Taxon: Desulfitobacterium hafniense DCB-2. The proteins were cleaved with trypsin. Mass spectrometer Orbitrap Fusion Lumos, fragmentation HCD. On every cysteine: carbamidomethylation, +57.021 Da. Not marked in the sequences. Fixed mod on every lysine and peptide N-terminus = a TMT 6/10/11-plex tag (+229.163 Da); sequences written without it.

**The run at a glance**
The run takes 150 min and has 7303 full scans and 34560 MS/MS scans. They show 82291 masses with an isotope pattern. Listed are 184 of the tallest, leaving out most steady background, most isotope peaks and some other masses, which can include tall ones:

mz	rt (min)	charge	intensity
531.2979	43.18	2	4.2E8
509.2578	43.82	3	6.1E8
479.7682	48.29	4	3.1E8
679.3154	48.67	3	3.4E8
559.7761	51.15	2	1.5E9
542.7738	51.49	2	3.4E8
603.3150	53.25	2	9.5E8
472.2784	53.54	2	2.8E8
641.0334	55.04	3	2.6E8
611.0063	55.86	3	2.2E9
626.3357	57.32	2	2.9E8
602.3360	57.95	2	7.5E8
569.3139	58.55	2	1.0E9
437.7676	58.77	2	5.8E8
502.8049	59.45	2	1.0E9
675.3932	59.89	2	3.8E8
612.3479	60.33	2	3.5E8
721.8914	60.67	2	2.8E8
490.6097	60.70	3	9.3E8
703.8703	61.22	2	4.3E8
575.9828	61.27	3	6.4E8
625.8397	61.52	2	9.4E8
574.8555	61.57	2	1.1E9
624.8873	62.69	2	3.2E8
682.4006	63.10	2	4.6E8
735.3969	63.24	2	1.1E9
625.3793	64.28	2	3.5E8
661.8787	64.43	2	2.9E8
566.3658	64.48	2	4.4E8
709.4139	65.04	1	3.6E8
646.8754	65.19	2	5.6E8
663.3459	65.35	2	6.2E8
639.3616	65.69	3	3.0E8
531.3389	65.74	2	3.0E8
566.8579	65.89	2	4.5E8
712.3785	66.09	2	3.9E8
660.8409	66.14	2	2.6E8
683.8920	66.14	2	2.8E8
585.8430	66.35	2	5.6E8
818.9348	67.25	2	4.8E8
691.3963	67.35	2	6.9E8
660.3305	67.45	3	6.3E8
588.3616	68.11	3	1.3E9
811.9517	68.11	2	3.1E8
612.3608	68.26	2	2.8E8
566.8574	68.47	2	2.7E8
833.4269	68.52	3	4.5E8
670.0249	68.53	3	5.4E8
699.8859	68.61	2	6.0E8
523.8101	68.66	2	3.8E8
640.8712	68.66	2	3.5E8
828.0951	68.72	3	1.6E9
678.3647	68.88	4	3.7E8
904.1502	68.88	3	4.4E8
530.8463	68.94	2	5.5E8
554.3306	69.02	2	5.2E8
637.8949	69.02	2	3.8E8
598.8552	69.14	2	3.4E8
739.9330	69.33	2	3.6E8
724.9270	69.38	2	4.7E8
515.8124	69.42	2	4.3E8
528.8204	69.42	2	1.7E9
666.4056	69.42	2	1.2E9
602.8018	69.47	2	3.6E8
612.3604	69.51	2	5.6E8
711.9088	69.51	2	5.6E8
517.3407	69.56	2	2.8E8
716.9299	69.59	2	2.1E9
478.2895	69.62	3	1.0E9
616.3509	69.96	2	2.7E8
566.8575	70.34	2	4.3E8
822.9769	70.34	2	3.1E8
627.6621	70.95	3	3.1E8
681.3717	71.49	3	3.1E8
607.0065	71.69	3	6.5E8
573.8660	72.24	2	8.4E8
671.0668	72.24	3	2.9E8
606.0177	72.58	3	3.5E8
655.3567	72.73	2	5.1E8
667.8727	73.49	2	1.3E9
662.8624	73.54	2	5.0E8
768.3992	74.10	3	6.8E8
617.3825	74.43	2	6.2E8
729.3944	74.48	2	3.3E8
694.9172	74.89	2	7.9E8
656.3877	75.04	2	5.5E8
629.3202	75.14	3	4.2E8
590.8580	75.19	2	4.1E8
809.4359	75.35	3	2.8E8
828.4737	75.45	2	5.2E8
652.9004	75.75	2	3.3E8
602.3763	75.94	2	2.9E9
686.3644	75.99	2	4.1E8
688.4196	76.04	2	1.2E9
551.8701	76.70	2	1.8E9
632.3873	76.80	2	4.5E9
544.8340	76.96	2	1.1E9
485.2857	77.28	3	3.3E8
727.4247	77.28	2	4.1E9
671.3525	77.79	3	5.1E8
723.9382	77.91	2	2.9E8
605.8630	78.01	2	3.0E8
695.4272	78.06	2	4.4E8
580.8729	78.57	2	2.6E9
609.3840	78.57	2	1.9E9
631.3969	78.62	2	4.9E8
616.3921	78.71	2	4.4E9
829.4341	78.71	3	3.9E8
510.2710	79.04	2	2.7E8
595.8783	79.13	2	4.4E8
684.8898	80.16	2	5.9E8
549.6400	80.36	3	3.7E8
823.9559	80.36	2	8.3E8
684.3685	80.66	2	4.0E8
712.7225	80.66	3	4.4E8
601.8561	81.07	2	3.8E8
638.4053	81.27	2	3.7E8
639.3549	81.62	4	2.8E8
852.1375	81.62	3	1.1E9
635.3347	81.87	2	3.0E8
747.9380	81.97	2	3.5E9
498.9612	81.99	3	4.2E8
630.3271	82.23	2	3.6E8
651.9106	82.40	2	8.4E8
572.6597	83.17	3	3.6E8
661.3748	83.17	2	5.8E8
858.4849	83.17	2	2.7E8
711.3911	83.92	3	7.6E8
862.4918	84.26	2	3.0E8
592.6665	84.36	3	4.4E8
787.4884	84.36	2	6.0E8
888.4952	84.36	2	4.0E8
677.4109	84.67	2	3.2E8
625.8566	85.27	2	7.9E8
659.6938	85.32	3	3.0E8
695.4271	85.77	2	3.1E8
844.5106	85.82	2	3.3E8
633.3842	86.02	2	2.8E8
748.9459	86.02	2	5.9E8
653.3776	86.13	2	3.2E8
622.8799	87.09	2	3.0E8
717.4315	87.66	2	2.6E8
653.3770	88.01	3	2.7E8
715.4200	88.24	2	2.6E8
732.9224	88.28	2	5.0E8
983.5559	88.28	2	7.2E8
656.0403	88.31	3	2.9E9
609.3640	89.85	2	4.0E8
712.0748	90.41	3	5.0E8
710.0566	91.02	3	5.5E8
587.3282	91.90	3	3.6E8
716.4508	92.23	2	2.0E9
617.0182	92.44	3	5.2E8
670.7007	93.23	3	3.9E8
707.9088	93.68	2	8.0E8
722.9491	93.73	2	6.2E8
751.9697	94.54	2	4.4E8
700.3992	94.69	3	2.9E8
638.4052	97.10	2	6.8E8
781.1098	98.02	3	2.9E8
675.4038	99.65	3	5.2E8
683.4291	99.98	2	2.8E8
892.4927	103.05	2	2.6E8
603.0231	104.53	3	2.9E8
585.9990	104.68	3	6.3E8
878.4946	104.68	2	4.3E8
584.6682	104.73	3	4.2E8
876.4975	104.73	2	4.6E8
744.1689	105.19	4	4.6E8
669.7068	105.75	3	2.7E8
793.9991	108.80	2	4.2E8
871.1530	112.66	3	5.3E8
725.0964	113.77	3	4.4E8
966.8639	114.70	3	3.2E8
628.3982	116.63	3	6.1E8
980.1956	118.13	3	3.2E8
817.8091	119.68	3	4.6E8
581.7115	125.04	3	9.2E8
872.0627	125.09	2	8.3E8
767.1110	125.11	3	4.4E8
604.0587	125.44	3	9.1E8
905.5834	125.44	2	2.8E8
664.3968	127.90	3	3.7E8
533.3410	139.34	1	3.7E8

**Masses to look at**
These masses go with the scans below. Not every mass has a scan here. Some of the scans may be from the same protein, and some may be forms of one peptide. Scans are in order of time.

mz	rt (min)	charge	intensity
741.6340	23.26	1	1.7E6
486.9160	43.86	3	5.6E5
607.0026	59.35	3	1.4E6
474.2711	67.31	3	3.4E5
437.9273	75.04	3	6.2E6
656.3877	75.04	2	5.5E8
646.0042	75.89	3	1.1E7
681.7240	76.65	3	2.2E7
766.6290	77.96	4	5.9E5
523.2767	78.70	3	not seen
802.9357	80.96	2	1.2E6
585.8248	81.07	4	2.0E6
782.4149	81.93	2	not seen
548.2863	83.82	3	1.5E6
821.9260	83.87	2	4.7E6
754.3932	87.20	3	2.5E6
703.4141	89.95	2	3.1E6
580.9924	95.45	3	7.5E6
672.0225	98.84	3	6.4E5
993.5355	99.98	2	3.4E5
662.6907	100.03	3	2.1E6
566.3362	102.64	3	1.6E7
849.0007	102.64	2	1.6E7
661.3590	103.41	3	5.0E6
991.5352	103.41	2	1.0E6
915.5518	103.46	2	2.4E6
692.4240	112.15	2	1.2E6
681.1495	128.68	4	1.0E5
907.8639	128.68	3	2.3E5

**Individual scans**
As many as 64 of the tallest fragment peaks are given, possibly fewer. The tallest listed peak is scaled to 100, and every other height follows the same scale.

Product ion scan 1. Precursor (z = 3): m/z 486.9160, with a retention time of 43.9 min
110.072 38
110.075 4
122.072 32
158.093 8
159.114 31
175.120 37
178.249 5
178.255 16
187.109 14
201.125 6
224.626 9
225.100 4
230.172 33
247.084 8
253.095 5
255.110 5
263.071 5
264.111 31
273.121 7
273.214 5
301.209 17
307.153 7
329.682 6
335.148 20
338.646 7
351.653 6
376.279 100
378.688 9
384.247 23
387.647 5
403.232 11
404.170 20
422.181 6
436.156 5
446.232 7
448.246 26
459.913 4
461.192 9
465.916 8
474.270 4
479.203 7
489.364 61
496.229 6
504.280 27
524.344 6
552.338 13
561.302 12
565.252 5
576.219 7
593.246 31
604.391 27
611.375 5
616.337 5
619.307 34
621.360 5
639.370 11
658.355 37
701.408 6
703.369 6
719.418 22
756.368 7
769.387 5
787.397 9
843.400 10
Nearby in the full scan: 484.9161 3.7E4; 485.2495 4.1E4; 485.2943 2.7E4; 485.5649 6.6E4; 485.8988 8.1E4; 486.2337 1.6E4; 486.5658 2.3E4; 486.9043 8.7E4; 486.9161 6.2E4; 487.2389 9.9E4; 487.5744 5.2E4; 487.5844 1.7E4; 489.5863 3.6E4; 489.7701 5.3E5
Marked peaks: y1 +R at 175.120 | y3 +ID at 403.232 | y4 +T at 504.280 | y5 +D at 619.307 | y6 +H at 756.368 | y6^2 at 378.688 | y7 +S at 843.400 | b1 +A at 301.209 | b2 +M[Oxidation] at 448.246 | b4 +PA at 616.337 | b5 +S at 703.369 | y1-NH3 at 158.093 | y2-NH3 at 273.121 | b2-CH4SO at 384.247 | b4-CH4SO at 552.338 | b5-CH4SO at 639.370 | a1 at 273.214 | H immonium at 110.072 | whole tag at 230.172
Call: AM[Oxidation]PASHDTIDR (confidence 99%)

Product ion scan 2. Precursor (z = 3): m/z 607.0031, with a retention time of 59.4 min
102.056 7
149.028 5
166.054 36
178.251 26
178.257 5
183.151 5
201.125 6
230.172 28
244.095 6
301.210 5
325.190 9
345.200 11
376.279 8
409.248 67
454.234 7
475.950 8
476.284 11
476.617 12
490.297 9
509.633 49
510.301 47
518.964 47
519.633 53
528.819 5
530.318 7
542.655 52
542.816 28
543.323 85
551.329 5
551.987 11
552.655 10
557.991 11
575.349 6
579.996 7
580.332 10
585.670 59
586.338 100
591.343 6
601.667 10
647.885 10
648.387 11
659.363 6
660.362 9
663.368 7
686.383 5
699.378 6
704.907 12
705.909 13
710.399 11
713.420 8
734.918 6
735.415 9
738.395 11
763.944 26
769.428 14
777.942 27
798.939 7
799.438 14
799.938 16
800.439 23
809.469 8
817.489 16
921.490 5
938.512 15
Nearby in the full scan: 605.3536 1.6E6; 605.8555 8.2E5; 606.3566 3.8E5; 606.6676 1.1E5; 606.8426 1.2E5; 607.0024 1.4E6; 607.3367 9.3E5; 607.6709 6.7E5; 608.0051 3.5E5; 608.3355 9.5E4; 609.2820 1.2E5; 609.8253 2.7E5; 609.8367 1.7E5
Marked peaks: y1 +M[Oxidation] at 166.054 | b1 +D at 345.200 | b3 +KD at 817.489 | b3^2 at 409.248 | b5^2 +QR at 551.329 | b8^2 +PLN at 713.420 | b9^2 +E at 777.942 | y2-CH4SO at 201.125 | y8-CH4SO at 938.512 | b5-NH3^2 at 542.816 | b6-NH3^2 at 591.343 | b7-NH3^2 at 647.885 | b8-NH3^2 at 704.907 | b9-NH3^2 at 769.428 | parent-CH4SO^3 at 585.670 | internal PLN at 325.190 | internal PLNE at 454.234 | E immonium at 102.056 | whole tag at 230.172 | b7-NH3^2 isotope at 648.387
Call: DKDQRPLNEVM[Oxidation] (confidence 99%)

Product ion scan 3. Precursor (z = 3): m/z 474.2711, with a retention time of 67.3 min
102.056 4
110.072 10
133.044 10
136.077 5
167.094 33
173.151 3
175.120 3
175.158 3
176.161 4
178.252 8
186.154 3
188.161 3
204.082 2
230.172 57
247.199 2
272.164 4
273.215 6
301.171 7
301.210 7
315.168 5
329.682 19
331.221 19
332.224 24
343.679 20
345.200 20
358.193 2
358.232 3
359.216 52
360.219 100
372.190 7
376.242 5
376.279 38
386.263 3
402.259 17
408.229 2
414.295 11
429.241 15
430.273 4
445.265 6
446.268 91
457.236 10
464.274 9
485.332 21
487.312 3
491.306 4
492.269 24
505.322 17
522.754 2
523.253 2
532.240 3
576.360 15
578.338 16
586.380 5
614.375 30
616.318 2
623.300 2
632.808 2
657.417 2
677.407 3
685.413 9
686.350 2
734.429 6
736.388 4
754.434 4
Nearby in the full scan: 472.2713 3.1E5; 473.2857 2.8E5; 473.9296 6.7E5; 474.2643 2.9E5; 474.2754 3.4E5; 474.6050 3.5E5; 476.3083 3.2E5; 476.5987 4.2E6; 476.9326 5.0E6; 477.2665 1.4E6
Marked peaks: y1 +K at 376.279 | y2 +E at 505.322 | y3 +A at 576.360 | y4 +C at 736.388 | b1 +A at 301.210 | b2 +L at 414.295 | b3 +A at 485.332 | b4 +E at 614.375 | b5 +A at 685.413 | y2-H2O at 487.312 | a1 at 273.215 | a4 at 586.380 | a5 at 657.417 | E immonium at 102.056 | C(cam) immonium at 133.044 | whole tag at 230.172
Call: ALAEACAEK (confidence 99%)

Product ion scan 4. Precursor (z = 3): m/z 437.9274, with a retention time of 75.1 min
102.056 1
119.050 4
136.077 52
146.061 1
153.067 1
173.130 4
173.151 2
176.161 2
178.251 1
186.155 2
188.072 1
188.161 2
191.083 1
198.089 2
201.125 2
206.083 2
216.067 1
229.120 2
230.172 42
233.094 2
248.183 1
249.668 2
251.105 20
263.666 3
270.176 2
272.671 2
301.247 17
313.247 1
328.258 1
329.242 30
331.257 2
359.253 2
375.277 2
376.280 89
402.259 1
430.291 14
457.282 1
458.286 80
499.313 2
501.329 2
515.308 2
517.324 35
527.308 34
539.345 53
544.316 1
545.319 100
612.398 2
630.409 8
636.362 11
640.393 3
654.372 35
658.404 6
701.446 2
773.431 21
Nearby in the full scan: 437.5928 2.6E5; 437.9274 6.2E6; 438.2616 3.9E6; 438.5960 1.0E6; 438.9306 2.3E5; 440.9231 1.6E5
Marked peaks: y1 +K at 376.280 | y2 +Y at 539.345 | y2^2 at 270.176 | y3 +D at 654.372 | b1 +V at 329.242 | b2 +E at 458.286 | b3 +S at 545.319 | b4 +I at 658.404 | b5 +D at 773.431 | y1-NH3 at 359.253 | y3-H2O at 636.362 | b3-H2O at 527.308 | b4-H2O at 640.393 | a1 at 301.247 | a2 at 430.291 | a3 at 517.324 | a4 at 630.409 | internal SI-CO at 173.130 | internal SI at 201.125 | internal ID at 229.120 | E immonium at 102.056 | Y immonium at 136.077 | whole tag at 230.172
Call: VESIDYK (confidence 99%)

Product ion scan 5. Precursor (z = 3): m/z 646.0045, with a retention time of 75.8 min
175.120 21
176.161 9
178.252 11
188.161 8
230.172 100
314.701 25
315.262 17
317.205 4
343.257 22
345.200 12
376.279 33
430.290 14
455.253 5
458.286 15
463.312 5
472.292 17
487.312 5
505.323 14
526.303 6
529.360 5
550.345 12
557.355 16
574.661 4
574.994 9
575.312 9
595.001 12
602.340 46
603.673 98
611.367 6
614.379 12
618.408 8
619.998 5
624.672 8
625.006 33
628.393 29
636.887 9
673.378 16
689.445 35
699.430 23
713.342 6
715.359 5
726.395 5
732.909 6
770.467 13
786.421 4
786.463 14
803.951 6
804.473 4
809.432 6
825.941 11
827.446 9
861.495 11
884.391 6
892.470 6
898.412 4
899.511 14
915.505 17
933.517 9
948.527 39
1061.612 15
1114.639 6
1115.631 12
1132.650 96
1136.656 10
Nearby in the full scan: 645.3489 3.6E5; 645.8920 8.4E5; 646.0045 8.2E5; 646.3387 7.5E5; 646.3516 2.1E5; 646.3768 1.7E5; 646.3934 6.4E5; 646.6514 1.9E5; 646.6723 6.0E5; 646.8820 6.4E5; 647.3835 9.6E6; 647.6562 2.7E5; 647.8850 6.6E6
Marked peaks: y1 +R at 175.120 | y4 +PSL at 472.292 | y5^2 +R at 314.701 | b1 +D at 345.200 | b2 +L at 458.286 | b3 +V at 557.355 | b4 +A at 628.393 | b5 +A at 699.430 | b6 +A at 770.467 | b7 +E at 899.511 | y5-NH3 at 611.367 | y6-NH3 at 726.395 | a1 at 317.205 | a2 at 430.290 | a3 at 529.360 | parent-CH4SO^3 at 624.672 | whole tag at 230.172
Call: DLVAAAEM[Oxidation]M[Oxidation]DRPSLR (confidence 99%)
Probably mixed in: IGSDLAEK, 2+, precursor 645.89. Ions: y1 at 376.279 | b3 at 487.312 | y2 at 505.323 | b4 at 602.340 | y4 at 689.445 | b6 at 786.463 | y5 at 804.473 | b7 at 915.505 | y7 at 948.527

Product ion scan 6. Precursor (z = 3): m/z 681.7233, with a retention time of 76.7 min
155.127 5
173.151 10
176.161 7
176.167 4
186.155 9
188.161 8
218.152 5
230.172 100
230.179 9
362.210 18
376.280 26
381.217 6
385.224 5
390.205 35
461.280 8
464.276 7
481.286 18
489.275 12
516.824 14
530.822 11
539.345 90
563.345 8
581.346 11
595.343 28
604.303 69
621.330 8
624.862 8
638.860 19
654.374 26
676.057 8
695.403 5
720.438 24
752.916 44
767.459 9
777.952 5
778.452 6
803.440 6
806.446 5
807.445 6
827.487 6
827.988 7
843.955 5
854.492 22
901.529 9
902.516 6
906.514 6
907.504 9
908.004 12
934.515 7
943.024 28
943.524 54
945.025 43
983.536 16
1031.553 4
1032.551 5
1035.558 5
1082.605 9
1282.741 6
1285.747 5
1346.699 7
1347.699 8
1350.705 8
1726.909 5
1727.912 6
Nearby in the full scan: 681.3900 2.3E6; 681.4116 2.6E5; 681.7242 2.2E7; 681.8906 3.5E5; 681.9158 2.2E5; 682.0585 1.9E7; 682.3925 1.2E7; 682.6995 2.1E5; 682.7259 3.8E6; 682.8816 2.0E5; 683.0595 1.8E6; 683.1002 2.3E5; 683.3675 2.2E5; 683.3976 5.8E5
Compared with scan 4, the neutral mass is about 731.39 Da heavier. The peaks in common include that scan's y1, y2 and y3.
Marked peaks: y1 +K at 376.280 | y2 +Y at 539.345 | y3 +D at 654.374 | y4 +I at 767.459 | y5 +S at 854.492 | y6 +E at 983.536 | y7 +V at 1082.605 | y8^2 +K at 720.438 | y9^2 +D at 777.952 | y10^2 +V at 827.487 | b1 +C at 390.205 | b2 +V at 489.275 | b3 +D at 604.303 | b4^2 +K at 481.286 | b5^2 +V at 530.822 | b6^2 +E at 595.343 | b7^2 +S at 638.860 | b8^2 +I at 695.403 | b9^2 +D at 752.916 | a1 at 362.210 | a2 at 461.280 | parent-NH3^3 at 676.057 | whole tag at 230.172 | y9^2 isotope at 778.452 | y10^2 isotope at 827.988
Call: CVDKVESIDYK (confidence 99%)

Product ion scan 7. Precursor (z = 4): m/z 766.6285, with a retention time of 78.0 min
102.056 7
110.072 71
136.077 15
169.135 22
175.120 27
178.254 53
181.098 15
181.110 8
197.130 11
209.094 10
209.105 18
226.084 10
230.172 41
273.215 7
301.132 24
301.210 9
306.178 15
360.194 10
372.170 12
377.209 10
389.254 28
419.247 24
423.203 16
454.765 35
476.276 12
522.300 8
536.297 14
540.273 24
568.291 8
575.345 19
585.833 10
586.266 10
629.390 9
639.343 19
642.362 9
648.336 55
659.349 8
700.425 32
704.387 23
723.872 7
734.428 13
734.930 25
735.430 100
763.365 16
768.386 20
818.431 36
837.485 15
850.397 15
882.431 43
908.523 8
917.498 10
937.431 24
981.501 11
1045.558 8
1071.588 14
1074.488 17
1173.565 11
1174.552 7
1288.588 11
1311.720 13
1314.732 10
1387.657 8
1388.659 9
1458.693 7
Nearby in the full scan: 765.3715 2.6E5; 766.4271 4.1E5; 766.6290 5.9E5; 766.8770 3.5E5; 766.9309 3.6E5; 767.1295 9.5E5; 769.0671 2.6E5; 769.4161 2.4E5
Marked peaks: y1 +R at 175.120 | y3 +LT at 389.254 | y6 +GSD at 648.336 | y7 +N[Deamidated] at 763.365 | y8 +S at 850.397 | y9 +S at 937.431 | y10 +H at 1074.488 | y11 +V at 1173.565 | y12 +D at 1288.588 | y13 +V at 1387.657 | y14 +A at 1458.693 | b1 +M[Oxidation] at 377.209 | b2 +Y at 540.273 | b3 +V at 639.343 | b4 +E at 768.386 | b5 +N at 882.431 | b6 +V at 981.501 | b2-CH4SO at 476.276 | b3-CH4SO at 575.345 | b4-CH4SO at 704.387 | b5-CH4SO at 818.431 | b6-CH4SO at 917.498 | b7-CH4SO at 1045.558 | internal PVY at 360.194 | internal YHA at 372.170 | internal HAVD at 423.203 | internal PVYHA at 568.291 | E immonium at 102.056 | H immonium at 110.072 | Y immonium at 136.077 | whole tag at 230.172 | y13 isotope at 1388.659
Call: M[Oxidation]YVENVQPVYHAVDVHSSN[Deamidated]GSDLTR (confidence 99%)

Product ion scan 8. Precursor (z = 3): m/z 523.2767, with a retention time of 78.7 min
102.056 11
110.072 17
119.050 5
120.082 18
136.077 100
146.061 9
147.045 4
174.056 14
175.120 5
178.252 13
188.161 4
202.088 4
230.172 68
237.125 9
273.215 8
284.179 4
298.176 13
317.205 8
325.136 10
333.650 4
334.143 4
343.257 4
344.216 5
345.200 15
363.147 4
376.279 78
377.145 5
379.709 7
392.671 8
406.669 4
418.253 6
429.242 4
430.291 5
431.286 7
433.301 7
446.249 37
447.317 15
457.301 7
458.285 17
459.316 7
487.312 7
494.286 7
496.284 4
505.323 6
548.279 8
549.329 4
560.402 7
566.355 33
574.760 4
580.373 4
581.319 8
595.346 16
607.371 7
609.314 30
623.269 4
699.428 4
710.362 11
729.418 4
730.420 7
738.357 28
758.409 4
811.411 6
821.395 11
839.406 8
Marked peaks: y1 +K at 376.279 | y2 +W[Trp->Kynurenin] at 566.355 | y3 +Y at 729.418 | b1 +S at 317.205 | b2 +E at 446.249 | b3 +Y at 609.314 | b4 +E at 738.357 | b5 +T at 839.406 | y2-NH3 at 549.329 | b5-H2O at 821.395 | a2 at 418.253 | a3 at 581.319 | a4 at 710.362 | a5 at 811.411 | E immonium at 102.056 | Y immonium at 136.077 | whole tag at 230.172
Call: SEYETYW[Trp->Kynurenin]K (confidence 90%)

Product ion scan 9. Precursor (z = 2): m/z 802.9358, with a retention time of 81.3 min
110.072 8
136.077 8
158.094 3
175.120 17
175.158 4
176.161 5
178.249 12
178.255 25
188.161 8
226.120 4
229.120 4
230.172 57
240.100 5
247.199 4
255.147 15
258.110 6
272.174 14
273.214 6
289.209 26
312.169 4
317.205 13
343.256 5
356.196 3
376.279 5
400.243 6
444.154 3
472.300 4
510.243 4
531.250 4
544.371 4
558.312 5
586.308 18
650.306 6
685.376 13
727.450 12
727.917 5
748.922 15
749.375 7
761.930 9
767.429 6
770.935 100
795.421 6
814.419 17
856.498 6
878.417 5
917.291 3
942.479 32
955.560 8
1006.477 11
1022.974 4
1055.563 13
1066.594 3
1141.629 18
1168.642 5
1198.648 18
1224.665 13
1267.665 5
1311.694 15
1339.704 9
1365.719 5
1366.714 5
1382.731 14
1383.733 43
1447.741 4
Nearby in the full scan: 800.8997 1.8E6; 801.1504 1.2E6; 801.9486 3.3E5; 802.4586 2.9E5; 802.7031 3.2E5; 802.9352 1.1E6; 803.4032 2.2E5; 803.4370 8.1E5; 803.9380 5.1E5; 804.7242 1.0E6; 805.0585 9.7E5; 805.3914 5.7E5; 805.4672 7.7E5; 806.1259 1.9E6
Marked peaks: y1 +R at 175.120 | y2 +P at 272.174 | y6 at 727.450 | y7 +E at 856.498 | y8 +V at 955.560 | y10 +GE at 1141.629 | b1 +S at 317.205 | b4 +M[Oxidation]GE at 650.306 | b5 +V at 749.375 | b6 +E at 878.417 | b7 +Q at 1006.477 | y1-NH3 at 158.094 | y2-NH3 at 255.147 | y3-NH3 at 356.196 | y9-H2O at 1066.594 | y11-CH4SO at 1224.665 | b2-CH4SO at 400.243 | b4-CH4SO at 586.308 | b5-CH4SO at 685.376 | b6-CH4SO at 814.419 | b7-CH4SO at 942.479 | b8-CH4SO at 1055.563 | b9-CH4SO at 1168.642 | a1 at 289.209 | parent-CH4SO^2 at 770.935 | whole tag at 230.172
Call: SM[Oxidation]GEVEQILTPR (confidence 99%)

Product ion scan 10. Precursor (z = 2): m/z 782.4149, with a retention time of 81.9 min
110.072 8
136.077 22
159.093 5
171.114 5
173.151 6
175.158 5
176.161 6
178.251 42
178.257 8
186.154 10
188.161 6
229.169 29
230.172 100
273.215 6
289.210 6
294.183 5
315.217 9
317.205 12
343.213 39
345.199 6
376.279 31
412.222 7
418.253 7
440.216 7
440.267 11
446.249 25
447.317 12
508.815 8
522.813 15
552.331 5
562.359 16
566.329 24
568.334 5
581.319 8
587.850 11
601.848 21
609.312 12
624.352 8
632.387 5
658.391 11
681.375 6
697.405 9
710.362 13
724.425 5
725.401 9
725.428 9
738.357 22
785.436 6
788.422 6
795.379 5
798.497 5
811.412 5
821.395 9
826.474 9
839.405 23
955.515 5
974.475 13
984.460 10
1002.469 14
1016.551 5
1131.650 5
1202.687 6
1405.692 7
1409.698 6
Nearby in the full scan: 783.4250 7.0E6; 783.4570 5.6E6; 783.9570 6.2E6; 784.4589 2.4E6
Relative to scan 8, this peptide measures about 3.99 Da lighter. The peaks in common include that scan's b1, b2, b3, b4, b5 and y1. Moved by the same mass: that scan's y2 to 562.359, y3 to 725.428.
Marked peaks: y1 +K at 376.279 | y2 +W at 562.359 | y3 +Y at 725.428 | y4 +T at 826.474 | y5 +E at 955.515 | b1 +S at 317.205 | b2 +E at 446.249 | b3 +Y at 609.312 | b4 +E at 738.357 | b5 +T at 839.405 | b6 +Y at 1002.469 | b5-H2O at 821.395 | b6-H2O at 984.460 | a1 at 289.210 | a2 at 418.253 | a3 at 581.319 | a4 at 710.362 | a5 at 811.412 | a6 at 974.475 | Y immonium at 136.077 | W immonium at 159.093 | whole tag at 230.172
Call: SEYETYWK (confidence 99%)

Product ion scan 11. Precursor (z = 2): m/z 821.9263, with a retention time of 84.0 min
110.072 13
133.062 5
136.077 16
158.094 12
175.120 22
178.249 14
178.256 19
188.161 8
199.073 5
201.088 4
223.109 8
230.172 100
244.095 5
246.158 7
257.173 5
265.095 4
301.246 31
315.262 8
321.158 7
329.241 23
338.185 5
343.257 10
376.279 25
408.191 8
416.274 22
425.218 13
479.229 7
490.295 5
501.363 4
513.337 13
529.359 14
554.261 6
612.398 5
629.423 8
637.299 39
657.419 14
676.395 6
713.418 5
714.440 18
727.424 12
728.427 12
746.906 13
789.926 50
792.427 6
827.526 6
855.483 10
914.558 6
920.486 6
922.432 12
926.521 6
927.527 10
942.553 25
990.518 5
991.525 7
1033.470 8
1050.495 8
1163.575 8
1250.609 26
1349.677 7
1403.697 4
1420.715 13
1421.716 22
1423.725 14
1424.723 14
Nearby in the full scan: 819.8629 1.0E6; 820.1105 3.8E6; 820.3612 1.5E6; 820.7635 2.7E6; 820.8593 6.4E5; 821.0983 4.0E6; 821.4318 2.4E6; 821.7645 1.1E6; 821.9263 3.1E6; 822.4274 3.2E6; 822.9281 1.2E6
Marked peaks: y1 +R at 175.120 | y2 +Y at 338.185 | y3 +S at 425.218 | y4 +E at 554.261 | b1 +V at 329.241 | b2 +S at 416.274 | b3 +L at 529.359 | b4 +Q at 657.419 | b5 +G at 714.440 | b6 +L at 827.526 | b7 +D at 942.553 | y1-NH3 at 158.094 | y2-NH3 at 321.158 | y3-NH3 at 408.191 | y5-CH4SO at 637.299 | y8-CH4SO at 922.432 | y9-CH4SO at 1050.495 | y10-CH4SO at 1163.575 | y11-CH4SO at 1250.609 | a1 at 301.246 | a3 at 501.363 | a4 at 629.423 | a7 at 914.558 | parent-CH4SO^2 at 789.926 | Y immonium at 136.077 | whole tag at 230.172
Call: VSLQGLDM[Oxidation]ESYR (confidence 99%)

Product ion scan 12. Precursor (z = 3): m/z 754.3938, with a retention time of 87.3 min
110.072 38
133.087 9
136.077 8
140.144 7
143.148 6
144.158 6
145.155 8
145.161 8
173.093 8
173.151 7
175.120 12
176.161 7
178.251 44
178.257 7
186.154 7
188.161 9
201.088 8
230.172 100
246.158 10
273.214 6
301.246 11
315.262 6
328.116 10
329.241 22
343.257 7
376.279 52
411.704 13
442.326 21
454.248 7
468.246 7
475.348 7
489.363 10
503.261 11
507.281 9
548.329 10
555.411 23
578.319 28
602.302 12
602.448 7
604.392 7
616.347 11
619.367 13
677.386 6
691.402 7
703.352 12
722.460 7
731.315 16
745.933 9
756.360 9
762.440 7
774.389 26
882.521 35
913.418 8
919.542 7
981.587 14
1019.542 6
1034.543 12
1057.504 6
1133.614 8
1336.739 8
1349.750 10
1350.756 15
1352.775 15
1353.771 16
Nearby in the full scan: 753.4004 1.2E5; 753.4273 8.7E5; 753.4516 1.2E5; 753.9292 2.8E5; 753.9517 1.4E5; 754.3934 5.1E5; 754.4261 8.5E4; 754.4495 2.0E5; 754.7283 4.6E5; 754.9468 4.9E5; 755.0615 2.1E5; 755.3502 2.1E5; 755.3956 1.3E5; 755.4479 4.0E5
Marked peaks: y1 +K at 376.279 | y2^2 +D at 246.158 | y3 +G at 548.329 | y4 +A at 619.367 | b1 +V at 329.241 | b2 +I at 442.326 | b3 +I at 555.411 | b6 +PDD at 882.521 | b7 +V at 981.587 | a1 at 301.246 | internal PDD at 328.116 | H immonium at 110.072 | whole tag at 230.172
Call: VIIPDDVHCCGFAGDK (confidence 99%)

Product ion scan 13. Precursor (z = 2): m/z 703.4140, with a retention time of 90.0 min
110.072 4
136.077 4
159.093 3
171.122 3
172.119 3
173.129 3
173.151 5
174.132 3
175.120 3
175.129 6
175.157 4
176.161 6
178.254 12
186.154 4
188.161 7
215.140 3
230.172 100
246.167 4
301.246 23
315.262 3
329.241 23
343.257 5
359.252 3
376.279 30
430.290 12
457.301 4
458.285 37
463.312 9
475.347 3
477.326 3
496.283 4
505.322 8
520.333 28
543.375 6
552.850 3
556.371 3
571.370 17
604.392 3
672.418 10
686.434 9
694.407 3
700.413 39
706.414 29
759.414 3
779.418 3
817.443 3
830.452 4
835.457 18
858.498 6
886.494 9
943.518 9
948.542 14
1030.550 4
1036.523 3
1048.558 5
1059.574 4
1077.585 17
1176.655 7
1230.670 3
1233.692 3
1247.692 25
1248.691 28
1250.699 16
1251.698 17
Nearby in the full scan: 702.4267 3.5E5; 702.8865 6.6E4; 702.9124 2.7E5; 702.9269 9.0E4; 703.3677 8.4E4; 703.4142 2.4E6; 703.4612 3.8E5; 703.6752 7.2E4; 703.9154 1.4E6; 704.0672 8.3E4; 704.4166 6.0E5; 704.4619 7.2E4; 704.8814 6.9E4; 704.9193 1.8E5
Marked peaks: y1 +K at 376.279 | y2 +S at 463.312 | y3 +G at 520.333 | y4 +W at 706.414 | y5 +E at 835.457 | y6 +L at 948.542 | y7 +E at 1077.585 | b1 +V at 329.241 | b2 +E at 458.285 | b3 +L at 571.370 | b4 +E at 700.413 | b5 +W at 886.494 | b6 +G at 943.518 | b7 +S at 1030.550 | y1-NH3 at 359.252 | y5-H2O at 817.443 | y7-H2O at 1059.574 | a1 at 301.246 | a2 at 430.290 | a3 at 543.375 | a4 at 672.418 | a5 at 858.498 | parent-H2O^2 at 694.407 | W immonium at 159.093 | whole tag at 230.172
Call: VELEWGSK (confidence 99%)

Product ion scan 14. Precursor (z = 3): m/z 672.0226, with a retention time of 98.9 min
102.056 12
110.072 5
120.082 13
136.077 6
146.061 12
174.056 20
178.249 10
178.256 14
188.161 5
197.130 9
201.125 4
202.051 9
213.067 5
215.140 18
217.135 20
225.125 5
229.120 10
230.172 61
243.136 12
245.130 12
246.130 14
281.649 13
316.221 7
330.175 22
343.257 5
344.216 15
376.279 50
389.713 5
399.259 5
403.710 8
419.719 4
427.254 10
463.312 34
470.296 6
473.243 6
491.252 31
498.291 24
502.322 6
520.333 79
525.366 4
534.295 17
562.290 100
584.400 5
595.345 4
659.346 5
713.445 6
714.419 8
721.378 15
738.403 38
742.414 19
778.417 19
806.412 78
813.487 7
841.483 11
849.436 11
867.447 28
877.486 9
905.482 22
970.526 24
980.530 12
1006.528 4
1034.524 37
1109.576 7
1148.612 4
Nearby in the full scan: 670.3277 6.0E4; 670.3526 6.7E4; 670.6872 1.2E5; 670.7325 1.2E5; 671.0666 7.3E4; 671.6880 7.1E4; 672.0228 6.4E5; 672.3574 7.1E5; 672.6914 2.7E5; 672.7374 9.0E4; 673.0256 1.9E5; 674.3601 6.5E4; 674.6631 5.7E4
Compared with scan 13, this peptide measures about 608.23 Da heavier. Shared peaks include that scan's y1, y2 and y3.
Marked peaks: y1 +K at 376.279 | y2 +S at 463.312 | y3 +G at 520.333 | y4 +W[Dioxidation] at 738.403 | y5 +E at 867.447 | y6 +L at 980.530 | y7 +E at 1109.576 | b1 +N at 344.216 | b2 +M[Oxidation] at 491.252 | b3 +A at 562.290 | b4 +P at 659.346 | b5 +F at 806.412 | b6 +V at 905.482 | b7 +E at 1034.524 | y3-H2O at 502.322 | y4-NH3 at 721.378 | y5-H2O at 849.436 | b2-CH4SO at 427.254 | b2-H2O at 473.243 | b3-CH4SO at 498.291 | b4-CH4SO at 595.345 | b5-CH4SO at 742.414 | b6-CH4SO at 841.483 | b7-CH4SO at 970.526 | a1 at 316.221 | a3 at 534.295 | a5 at 778.417 | a6 at 877.486 | a7 at 1006.528 | internal VE-CO at 201.125 | internal EL-CO at 215.140 | internal PF-CO at 217.135 | internal EL-H2O at 225.125 | internal VE at 229.120 | internal EL at 243.136 | internal PF at 245.130 | E immonium at 102.056 | F immonium at 120.082 | whole tag at 230.172
Call: NM[Oxidation]APFVELEW[Dioxidation]GSK (confidence 90%)

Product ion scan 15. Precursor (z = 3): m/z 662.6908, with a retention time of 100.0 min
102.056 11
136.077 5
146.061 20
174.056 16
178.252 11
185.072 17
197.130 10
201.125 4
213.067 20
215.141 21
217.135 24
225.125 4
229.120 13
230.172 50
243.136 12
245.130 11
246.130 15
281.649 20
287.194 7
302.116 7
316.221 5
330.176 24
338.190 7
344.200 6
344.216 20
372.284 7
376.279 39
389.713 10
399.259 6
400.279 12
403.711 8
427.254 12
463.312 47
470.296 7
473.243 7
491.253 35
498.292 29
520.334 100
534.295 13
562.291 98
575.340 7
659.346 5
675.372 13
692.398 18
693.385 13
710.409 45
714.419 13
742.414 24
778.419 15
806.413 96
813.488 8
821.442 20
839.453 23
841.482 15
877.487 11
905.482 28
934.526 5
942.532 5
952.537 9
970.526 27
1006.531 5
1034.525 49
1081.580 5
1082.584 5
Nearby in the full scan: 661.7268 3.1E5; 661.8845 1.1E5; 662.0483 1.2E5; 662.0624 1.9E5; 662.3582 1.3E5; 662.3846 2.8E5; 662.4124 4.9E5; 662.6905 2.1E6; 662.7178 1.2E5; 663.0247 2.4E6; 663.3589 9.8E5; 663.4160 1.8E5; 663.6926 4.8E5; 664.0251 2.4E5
Relative to scan 14, the neutral mass is about 28.00 Da lighter. Shared peaks include that scan's b3, b4, b5, b6, b7, y1, y2 and y3. Shifted by that mass: that scan's y4 to 710.409, y5 to 839.453, y6 to 952.537, y7 to 1081.580.
Marked peaks: y1 +K at 376.279 | y2 +S at 463.312 | y3 +G at 520.334 | y4 +W[Trp->Kynurenin] at 710.409 | y5 +E at 839.453 | y6 +L at 952.537 | y7 +E at 1081.580 | b1 +N at 344.216 | b2 +M[Oxidation] at 491.253 | b3 +A at 562.291 | b4 +P at 659.346 | b5 +F at 806.413 | b6 +V at 905.482 | b7 +E at 1034.525 | y4-H2O at 692.398 | y4-NH3 at 693.385 | y5-H2O at 821.442 | y6-H2O at 934.526 | b2-CH4SO at 427.254 | b2-H2O at 473.243 | b3-CH4SO at 498.292 | b5-CH4SO at 742.414 | b6-CH4SO at 841.482 | b7-CH4SO at 970.526 | a1 at 316.221 | a3 at 534.295 | a5 at 778.419 | a6 at 877.487 | a7 at 1006.531 | internal VE-CO at 201.125 | internal EL-CO at 215.141 | internal PF-CO at 217.135 | internal EL-H2O at 225.125 | internal VE at 229.120 | internal EL at 243.136 | internal PF at 245.130 | internal PFV at 344.200 | E immonium at 102.056 | whole tag at 230.172 | y7 isotope at 1082.584
Call: NM[Oxidation]APFVELEW[Trp->Kynurenin]GSK (confidence 90%)

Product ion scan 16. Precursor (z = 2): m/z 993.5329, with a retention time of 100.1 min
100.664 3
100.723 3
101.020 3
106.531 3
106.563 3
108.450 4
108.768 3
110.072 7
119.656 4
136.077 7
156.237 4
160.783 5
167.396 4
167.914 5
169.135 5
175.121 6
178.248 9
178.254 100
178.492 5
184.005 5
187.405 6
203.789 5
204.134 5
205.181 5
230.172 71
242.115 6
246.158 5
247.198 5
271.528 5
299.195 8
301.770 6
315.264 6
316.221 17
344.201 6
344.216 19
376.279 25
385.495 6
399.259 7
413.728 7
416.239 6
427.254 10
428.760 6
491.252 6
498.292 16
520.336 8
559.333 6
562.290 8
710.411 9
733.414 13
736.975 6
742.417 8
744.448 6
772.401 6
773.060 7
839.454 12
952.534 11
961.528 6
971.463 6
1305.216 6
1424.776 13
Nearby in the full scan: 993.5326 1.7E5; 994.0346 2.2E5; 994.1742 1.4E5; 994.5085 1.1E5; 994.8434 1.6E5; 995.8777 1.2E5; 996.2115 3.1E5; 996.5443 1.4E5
The same neutral mass as scan 15, in a different charge state and at about the same time. The peaks in common include that scan's b1, b2, b3, y1, y3, y4, y5 and y6.
Marked peaks: y1 +K at 376.279 | y3 +GS at 520.336 | y4 +W[Trp->Kynurenin] at 710.411 | y5 +E at 839.454 | y6 +L at 952.534 | y10 at 1424.776 | b1 +N at 344.216 | b2 +M[Oxidation] at 491.252 | b3 +A at 562.290 | b2-CH4SO at 427.254 | b3-CH4SO at 498.292 | b5-CH4SO at 742.417 | a1 at 316.221 | parent-CH4SO^2 at 961.528 | internal PFV at 344.201 | whole tag at 230.172
Call: NM[Oxidation]APFVELEW[Trp->Kynurenin]GSK (confidence 90%)

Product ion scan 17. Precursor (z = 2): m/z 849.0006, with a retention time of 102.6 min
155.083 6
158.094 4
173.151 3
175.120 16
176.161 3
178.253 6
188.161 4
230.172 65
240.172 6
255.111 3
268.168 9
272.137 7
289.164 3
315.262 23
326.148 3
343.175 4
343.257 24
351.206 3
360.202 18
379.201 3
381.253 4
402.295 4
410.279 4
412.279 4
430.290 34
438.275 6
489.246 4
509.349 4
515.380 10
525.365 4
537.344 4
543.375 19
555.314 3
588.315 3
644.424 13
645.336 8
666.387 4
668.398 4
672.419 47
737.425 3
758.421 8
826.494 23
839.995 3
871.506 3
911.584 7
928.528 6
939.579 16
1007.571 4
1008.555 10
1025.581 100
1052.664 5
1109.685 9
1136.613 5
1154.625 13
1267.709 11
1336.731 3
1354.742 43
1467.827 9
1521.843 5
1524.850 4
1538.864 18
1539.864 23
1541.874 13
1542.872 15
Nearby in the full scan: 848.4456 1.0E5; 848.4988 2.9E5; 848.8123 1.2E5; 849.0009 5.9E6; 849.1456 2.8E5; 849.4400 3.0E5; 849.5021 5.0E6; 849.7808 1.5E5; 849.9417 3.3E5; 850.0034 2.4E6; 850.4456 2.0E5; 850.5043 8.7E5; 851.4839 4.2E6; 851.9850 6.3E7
Marked peaks: y1 +R at 175.120 | y2 +N at 289.164 | y3 +A at 360.202 | y4 +E at 489.246 | y5 +V at 588.315 | y6 +G at 645.336 | y7 +L at 758.421 | y8 +I at 871.506 | y9 +G at 928.528 | y10 +P at 1025.581 | y11 +E at 1154.625 | y12 +L at 1267.709 | y13 +S at 1354.742 | b1 +I at 343.257 | b2 +S at 430.290 | b3 +L at 543.375 | b4 +E at 672.419 | b6 +PG at 826.494 | b7 +I at 939.579 | b8 +L at 1052.664 | b9 +G at 1109.685 | y1-NH3 at 158.094 | y2-NH3 at 272.137 | y3-NH3 at 343.175 | y10-H2O at 1007.571 | y10-NH3 at 1008.555 | y11-H2O at 1136.613 | y13-H2O at 1336.731 | b2-H2O at 412.279 | b3-H2O at 525.365 | a1 at 315.262 | a2 at 402.295 | a3 at 515.380 | a4 at 644.424 | a7 at 911.584 | parent-H2O^2 at 839.995 | internal PG at 155.083 | internal PGI at 268.168 | internal PGIL at 381.253 | internal PGILG at 438.275 | internal PGILGV at 537.344 | whole tag at 230.172
Call: ISLEPGILGVEANR (confidence 99%)

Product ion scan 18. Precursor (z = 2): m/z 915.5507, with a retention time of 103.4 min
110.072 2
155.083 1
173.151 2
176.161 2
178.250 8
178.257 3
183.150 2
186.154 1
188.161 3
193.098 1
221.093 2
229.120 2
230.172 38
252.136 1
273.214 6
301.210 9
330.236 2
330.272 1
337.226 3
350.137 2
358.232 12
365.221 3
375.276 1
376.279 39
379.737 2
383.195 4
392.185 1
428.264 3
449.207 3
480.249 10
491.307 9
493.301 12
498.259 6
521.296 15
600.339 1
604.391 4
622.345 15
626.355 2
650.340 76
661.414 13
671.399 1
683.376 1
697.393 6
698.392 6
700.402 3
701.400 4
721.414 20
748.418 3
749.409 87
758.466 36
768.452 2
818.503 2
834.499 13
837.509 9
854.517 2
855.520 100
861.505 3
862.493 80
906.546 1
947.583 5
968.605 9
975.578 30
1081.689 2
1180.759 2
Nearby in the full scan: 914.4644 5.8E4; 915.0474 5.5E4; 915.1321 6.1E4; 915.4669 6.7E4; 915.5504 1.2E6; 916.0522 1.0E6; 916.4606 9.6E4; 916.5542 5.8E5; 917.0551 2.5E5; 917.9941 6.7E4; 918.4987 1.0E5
Marked peaks: y1 +K at 376.279 | y2 +D at 491.307 | y3 +L at 604.391 | y4 +G at 661.414 | y5 +P at 758.466 | y6 +P at 855.520 | y6^2 at 428.264 | y7 +I at 968.605 | y8 +I at 1081.689 | y9 +V at 1180.759 | b1 +A at 301.210 | b2 +G at 358.232 | b3 +Y at 521.296 | b4 +E at 650.340 | b5 +V at 749.409 | b6 +I at 862.493 | b7 +I at 975.578 | y6-H2O at 837.509 | a1 at 273.214 | a2 at 330.236 | a3 at 493.301 | a4 at 622.345 | a5 at 721.414 | a6 at 834.499 | a7 at 947.583 | parent-H2O^2 at 906.546 | internal PG at 155.083 | internal GY-CO at 193.098 | internal GY at 221.093 | internal EV at 229.120 | internal PPG at 252.136 | internal GYE at 350.137 | internal IPPG at 365.221 | internal PGLD at 383.195 | internal YEV at 392.185 | internal GYEV at 449.207 | internal PPGLD at 480.249 | whole tag at 230.172
Call: AGYEVIIPPGLDK (confidence 99%)

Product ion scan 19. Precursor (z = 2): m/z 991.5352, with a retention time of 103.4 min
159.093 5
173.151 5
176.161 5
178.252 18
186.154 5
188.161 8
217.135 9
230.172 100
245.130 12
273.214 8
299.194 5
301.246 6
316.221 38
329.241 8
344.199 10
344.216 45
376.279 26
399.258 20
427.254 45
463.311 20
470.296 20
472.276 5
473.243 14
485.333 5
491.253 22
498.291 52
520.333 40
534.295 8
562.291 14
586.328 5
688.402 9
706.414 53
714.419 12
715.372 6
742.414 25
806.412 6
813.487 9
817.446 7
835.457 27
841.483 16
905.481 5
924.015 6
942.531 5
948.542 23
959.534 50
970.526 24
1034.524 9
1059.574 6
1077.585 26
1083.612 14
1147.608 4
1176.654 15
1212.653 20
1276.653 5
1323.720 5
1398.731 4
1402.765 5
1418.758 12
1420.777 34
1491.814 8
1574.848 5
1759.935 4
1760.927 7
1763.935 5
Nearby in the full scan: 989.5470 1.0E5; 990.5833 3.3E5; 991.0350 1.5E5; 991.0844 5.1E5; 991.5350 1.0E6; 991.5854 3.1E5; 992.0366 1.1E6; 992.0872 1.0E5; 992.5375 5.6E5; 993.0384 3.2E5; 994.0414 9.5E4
Against scan 15, this peptide measures about 3.99 Da lighter. The peaks in common include scan 15's b2, b3, b5, b6, b7, y1, y2 and y3. Shifted by that mass: that scan's y4 to 706.414, y5 to 835.457, y6 to 948.542, y7 to 1077.585.
Marked peaks: y1 +K at 376.279 | y2 +S at 463.311 | y3 +G at 520.333 | y4 +W at 706.414 | y5 +E at 835.457 | y6 +L at 948.542 | y7 +E at 1077.585 | y8 +V at 1176.654 | y9 +F at 1323.720 | y10 +P at 1420.777 | y11 +A at 1491.814 | b1 +N at 344.216 | b2 +M[Oxidation] at 491.253 | b3 +A at 562.291 | b5 +PF at 806.412 | b6 +V at 905.481 | b7 +E at 1034.524 | b8 +L at 1147.608 | b9 +E at 1276.653 | y4-H2O at 688.402 | y5-H2O at 817.446 | y7-H2O at 1059.574 | y10-H2O at 1402.765 | y12-CH4SO at 1574.848 | b2-CH4SO at 427.254 | b2-H2O at 473.243 | b3-CH4SO at 498.291 | b5-CH4SO at 742.414 | b6-CH4SO at 841.483 | b7-CH4SO at 970.526 | b8-CH4SO at 1083.612 | b9-CH4SO at 1212.653 | b10-CH4SO at 1398.731 | a1 at 316.221 | a3 at 534.295 | parent-CH4SO^2 at 959.534 | internal PF-CO at 217.135 | internal PF at 245.130 | internal PFV at 344.199 | internal PFVEL at 586.328 | internal PFVELE at 715.372 | W immonium at 159.093 | whole tag at 230.172
Call: NM[Oxidation]APFVELEWGSK (confidence 99%)

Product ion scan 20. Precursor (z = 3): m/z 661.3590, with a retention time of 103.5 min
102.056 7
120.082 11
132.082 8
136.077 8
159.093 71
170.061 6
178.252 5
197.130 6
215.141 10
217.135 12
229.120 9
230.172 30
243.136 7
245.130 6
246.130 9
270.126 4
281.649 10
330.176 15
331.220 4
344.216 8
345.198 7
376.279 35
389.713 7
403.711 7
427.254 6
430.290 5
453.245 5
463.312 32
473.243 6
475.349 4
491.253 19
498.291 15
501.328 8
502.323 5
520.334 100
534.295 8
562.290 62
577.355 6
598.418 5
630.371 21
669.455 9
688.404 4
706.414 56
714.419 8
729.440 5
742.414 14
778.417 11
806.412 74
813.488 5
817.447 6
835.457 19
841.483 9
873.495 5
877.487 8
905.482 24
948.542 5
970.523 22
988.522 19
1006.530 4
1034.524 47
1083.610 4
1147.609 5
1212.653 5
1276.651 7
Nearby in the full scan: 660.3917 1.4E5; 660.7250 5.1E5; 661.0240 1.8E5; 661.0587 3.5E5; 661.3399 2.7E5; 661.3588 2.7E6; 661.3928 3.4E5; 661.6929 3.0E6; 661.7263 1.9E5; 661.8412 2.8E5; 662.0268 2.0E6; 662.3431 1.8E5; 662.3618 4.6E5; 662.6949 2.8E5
The same neutral mass as scan 19, at another charge and at about the same time. Recurring here: that scan's b8, b9, y1, y2, y3, y4, y5 and y6.
Marked peaks: y1 +K at 376.279 | y2 +S at 463.312 | y3 +G at 520.334 | y4 +W at 706.414 | y5 +E at 835.457 | y6 +L at 948.542 | b1 +N at 344.216 | b2 +M[Oxidation] at 491.253 | b3 +A at 562.290 | b5 +PF at 806.412 | b6 +V at 905.482 | b7 +E at 1034.524 | b8 +L at 1147.609 | b9 +E at 1276.651 | y3-H2O at 502.323 | y4-H2O at 688.404 | y4-NH3^2 at 345.198 | y5-H2O at 817.447 | b2-CH4SO at 427.254 | b2-H2O at 473.243 | b3-CH4SO at 498.291 | b5-CH4SO at 742.414 | b6-CH4SO at 841.483 | b7-CH4SO at 970.523 | b8-CH4SO at 1083.610 | b9-CH4SO at 1212.653 | a3 at 534.295 | a5 at 778.417 | a6 at 877.487 | a7 at 1006.530 | internal EL-CO at 215.141 | internal PF-CO at 217.135 | internal VE at 229.120 | internal EL at 243.136 | internal PF at 245.130 | E immonium at 102.056 | F immonium at 120.082 | W immonium at 159.093 | whole tag at 230.172
Call: NM[Oxidation]APFVELEWGSK (confidence 99%)

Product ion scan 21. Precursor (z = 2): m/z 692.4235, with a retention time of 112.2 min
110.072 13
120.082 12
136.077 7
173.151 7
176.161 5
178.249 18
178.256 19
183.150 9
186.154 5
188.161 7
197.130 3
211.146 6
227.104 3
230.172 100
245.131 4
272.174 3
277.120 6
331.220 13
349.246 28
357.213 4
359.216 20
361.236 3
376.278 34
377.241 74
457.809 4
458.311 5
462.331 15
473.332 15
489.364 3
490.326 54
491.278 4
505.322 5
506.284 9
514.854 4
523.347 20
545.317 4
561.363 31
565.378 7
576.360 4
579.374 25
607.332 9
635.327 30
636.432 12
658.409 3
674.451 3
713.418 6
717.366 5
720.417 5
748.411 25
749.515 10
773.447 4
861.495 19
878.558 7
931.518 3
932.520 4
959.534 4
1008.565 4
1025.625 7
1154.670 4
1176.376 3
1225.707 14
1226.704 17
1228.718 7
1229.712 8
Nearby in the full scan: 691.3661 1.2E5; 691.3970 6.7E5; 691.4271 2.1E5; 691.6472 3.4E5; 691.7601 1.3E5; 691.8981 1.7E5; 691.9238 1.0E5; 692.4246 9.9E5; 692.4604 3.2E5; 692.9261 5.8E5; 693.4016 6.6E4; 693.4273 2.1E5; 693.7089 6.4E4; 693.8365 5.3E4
Marked peaks: y1 +K at 376.278 | y2 +F at 523.347 | y3 +L at 636.432 | y4 +L at 749.515 | y5 +E at 878.558 | y6 +F at 1025.625 | b1 +E at 359.216 | b2 +F at 506.284 | b3 +E at 635.327 | b4 +L at 748.411 | b5 +L at 861.495 | b6 +F at 1008.565 | a1 at 331.220 | a3 at 607.332 | a4 at 720.417 | F immonium at 120.082 | whole tag at 230.172
Call: EFELLFK (confidence 99%)

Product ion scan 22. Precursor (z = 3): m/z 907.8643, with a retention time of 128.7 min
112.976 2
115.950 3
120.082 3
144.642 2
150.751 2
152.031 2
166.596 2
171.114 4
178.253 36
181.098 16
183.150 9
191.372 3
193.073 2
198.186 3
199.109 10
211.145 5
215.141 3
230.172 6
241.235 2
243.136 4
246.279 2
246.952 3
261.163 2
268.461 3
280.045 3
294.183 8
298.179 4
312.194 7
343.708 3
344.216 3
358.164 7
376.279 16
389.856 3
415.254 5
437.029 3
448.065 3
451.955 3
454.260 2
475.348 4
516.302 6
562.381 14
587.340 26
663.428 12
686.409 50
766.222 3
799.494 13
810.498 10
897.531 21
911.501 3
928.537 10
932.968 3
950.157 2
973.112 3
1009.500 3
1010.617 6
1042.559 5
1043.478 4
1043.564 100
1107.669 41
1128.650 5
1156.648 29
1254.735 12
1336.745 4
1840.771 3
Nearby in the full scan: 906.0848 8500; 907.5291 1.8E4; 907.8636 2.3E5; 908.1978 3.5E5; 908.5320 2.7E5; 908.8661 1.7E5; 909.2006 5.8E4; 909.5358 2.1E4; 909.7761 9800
Marked peaks: y1 +K at 376.279 | y2 +V at 475.348 | y3 +S at 562.381 | y4 +T at 663.428 | y5 +F at 810.498 | y6 +S at 897.531 | y7 +I at 1010.617 | y8 +P at 1107.669 | y9 +F at 1254.735 | b1 +N at 344.216 | b2 +A at 415.254 | b3 +T at 516.302 | b4 +A at 587.340 | b5 +V at 686.409 | b6 +L at 799.494 | b7 +E at 928.537 | b8 +D at 1043.564 | b9 +I at 1156.648 | b11-H2O at 1336.745 | a9 at 1128.650 | internal AV at 171.114 | internal PT-H2O at 181.098 | internal IP-CO at 183.150 | internal PT at 199.109 | internal IP at 211.145 | internal TI at 215.141 | internal LE at 243.136 | internal IF at 261.163 | internal IPT-H2O at 294.183 | internal PIS at 298.179 | internal IPT at 312.194 | internal LED at 358.164 | F immonium at 120.082 | whole tag at 230.172
Call: NATAVLEDIPTIFPISFTSVK (confidence 99%)

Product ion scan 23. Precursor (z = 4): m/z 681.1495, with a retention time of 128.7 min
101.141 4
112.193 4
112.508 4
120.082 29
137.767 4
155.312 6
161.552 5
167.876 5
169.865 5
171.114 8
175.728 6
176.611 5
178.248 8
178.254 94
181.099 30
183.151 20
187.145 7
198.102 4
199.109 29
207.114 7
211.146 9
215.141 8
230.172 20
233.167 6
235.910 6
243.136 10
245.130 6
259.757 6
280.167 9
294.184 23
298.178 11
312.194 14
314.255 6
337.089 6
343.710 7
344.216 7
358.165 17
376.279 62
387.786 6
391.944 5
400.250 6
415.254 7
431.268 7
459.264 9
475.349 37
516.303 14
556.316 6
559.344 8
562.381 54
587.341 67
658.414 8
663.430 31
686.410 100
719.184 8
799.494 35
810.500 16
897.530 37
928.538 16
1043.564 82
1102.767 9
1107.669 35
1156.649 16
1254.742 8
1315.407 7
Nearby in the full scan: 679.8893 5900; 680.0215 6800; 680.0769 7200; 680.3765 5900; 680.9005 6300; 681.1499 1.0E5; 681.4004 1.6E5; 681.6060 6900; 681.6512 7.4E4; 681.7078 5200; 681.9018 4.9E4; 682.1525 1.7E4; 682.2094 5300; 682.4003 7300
The same neutral mass as scan 22, at another charge and at about the same time. Recurring here: that scan's y1, y2, y3, y4, y5, y6, y8 and y9.
Marked peaks: y1 +K at 376.279 | y2 +V at 475.349 | y3 +S at 562.381 | y4 +T at 663.430 | y5 +F at 810.500 | y6 +S at 897.530 | y8 +PI at 1107.669 | y9 +F at 1254.742 | b1 +N at 344.216 | b2 +A at 415.254 | b3 +T at 516.303 | b4 +A at 587.341 | b5 +V at 686.410 | b6 +L at 799.494 | b7 +E at 928.538 | b8 +D at 1043.564 | b9 +I at 1156.649 | a4 at 559.344 | a5 at 658.414 | internal AV at 171.114 | internal PT-H2O at 181.099 | internal IP-CO at 183.151 | internal TI-CO at 187.145 | internal PT at 199.109 | internal IP at 211.146 | internal TI at 215.141 | internal LE at 243.136 | internal FP at 245.130 | internal PIS-H2O at 280.167 | internal IPT-H2O at 294.184 | internal PIS at 298.178 | internal IPT at 312.194 | internal LED at 358.165 | internal PTIF at 459.264 | internal PTIFP at 556.316 | F immonium at 120.082 | whole tag at 230.172
Call: NATAVLEDIPTIFPISFTSVK (confidence 99%)

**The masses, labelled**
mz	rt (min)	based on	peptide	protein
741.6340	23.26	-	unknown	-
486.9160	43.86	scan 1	AM[Oxidation]PASHDTIDR	D-lactate dehydrogenase (cytochrome) (B8G1J4)
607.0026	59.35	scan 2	DKDQRPLNEVM[Oxidation]	D-lactate dehydrogenase (cytochrome) (B8G1J4)
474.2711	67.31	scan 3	ALAEACAEK	D-lactate dehydrogenase (cytochrome) (B8G1J4)
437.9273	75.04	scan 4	VESIDYK	rpsR
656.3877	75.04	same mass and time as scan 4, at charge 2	VESIDYK	rpsR
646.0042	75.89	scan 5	DLVAAAEM[Oxidation]M[Oxidation]DRPSLR	D-lactate dehydrogenase (cytochrome) (B8G1J4)
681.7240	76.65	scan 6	CVDKVESIDYK	rpsR
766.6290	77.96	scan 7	M[Oxidation]YVENVQPVYHAVDVHSSN[Deamidated]GSDLTR	Radical SAM domain protein (B8FTT8)
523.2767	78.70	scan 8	SEYETYW[Trp->Kynurenin]K	D-lactate dehydrogenase (cytochrome) (B8G1J4)
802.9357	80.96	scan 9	SM[Oxidation]GEVEQILTPR	FAD linked oxidase domain protein (B8FVY6)
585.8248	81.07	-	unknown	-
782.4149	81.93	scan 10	SEYETYWK	D-lactate dehydrogenase (cytochrome) (B8G1J4)
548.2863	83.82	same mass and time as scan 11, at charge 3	VSLQGLDM[Oxidation]ESYR	Radical SAM domain protein (B8FTT8)
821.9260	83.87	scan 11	VSLQGLDM[Oxidation]ESYR	Radical SAM domain protein (B8FTT8)
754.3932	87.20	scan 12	VIIPDDVHCCGFAGDK	D-lactate dehydrogenase (cytochrome) (B8G1J4)
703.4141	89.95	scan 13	VELEWGSK	D-lactate dehydrogenase (cytochrome) (B8G1J4)
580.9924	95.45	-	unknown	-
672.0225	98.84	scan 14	NM[Oxidation]APFVELEW[Dioxidation]GSK	D-lactate dehydrogenase (cytochrome) (B8G1J4)
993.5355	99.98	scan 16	NM[Oxidation]APFVELEW[Trp->Kynurenin]GSK	D-lactate dehydrogenase (cytochrome) (B8G1J4)
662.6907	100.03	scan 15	NM[Oxidation]APFVELEW[Trp->Kynurenin]GSK	D-lactate dehydrogenase (cytochrome) (B8G1J4)
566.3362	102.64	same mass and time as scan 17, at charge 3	ISLEPGILGVEANR	D-lactate dehydrogenase (cytochrome) (B8G1J4)
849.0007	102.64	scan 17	ISLEPGILGVEANR	D-lactate dehydrogenase (cytochrome) (B8G1J4)
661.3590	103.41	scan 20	NM[Oxidation]APFVELEWGSK	D-lactate dehydrogenase (cytochrome) (B8G1J4)
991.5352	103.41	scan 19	NM[Oxidation]APFVELEWGSK	D-lactate dehydrogenase (cytochrome) (B8G1J4)
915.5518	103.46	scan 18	AGYEVIIPPGLDK	D-lactate dehydrogenase (cytochrome) (B8G1J4)
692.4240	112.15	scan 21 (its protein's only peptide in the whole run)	EFELLFK	Heme response regulator HssR (B8FPX2) (rests on one peptide)
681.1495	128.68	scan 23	NATAVLEDIPTIFPISFTSVK	D-lactate dehydrogenase (cytochrome) (B8G1J4)
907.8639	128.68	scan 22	NATAVLEDIPTIFPISFTSVK	D-lactate dehydrogenase (cytochrome) (B8G1J4)

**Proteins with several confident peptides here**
- Scans 1, 2, 3, 5, 8, 10, 12, 13, 14, 15, 16, 17, 18, 19, 20, 22 and 23: 11 peptides of D-lactate dehydrogenase (cytochrome) (Dhaf_3228, B8G1J4). These scans cover residues 138-151, 325-339, 379-407, 513-525, 562-572, 763-773, 780-792 and 894-918 of its 978 residues.
- Scans 4 and 6: 2 peptides of Small ribosomal subunit protein bS18 (rpsR, Q24MB9). These scans cover residues 17-27 of its 76 residues.
- Scans 7 and 11: 2 peptides of Radical SAM domain protein (Dhaf_4172, B8FTT8). These scans cover residues 141-152 and 209-233 of its 338 residues.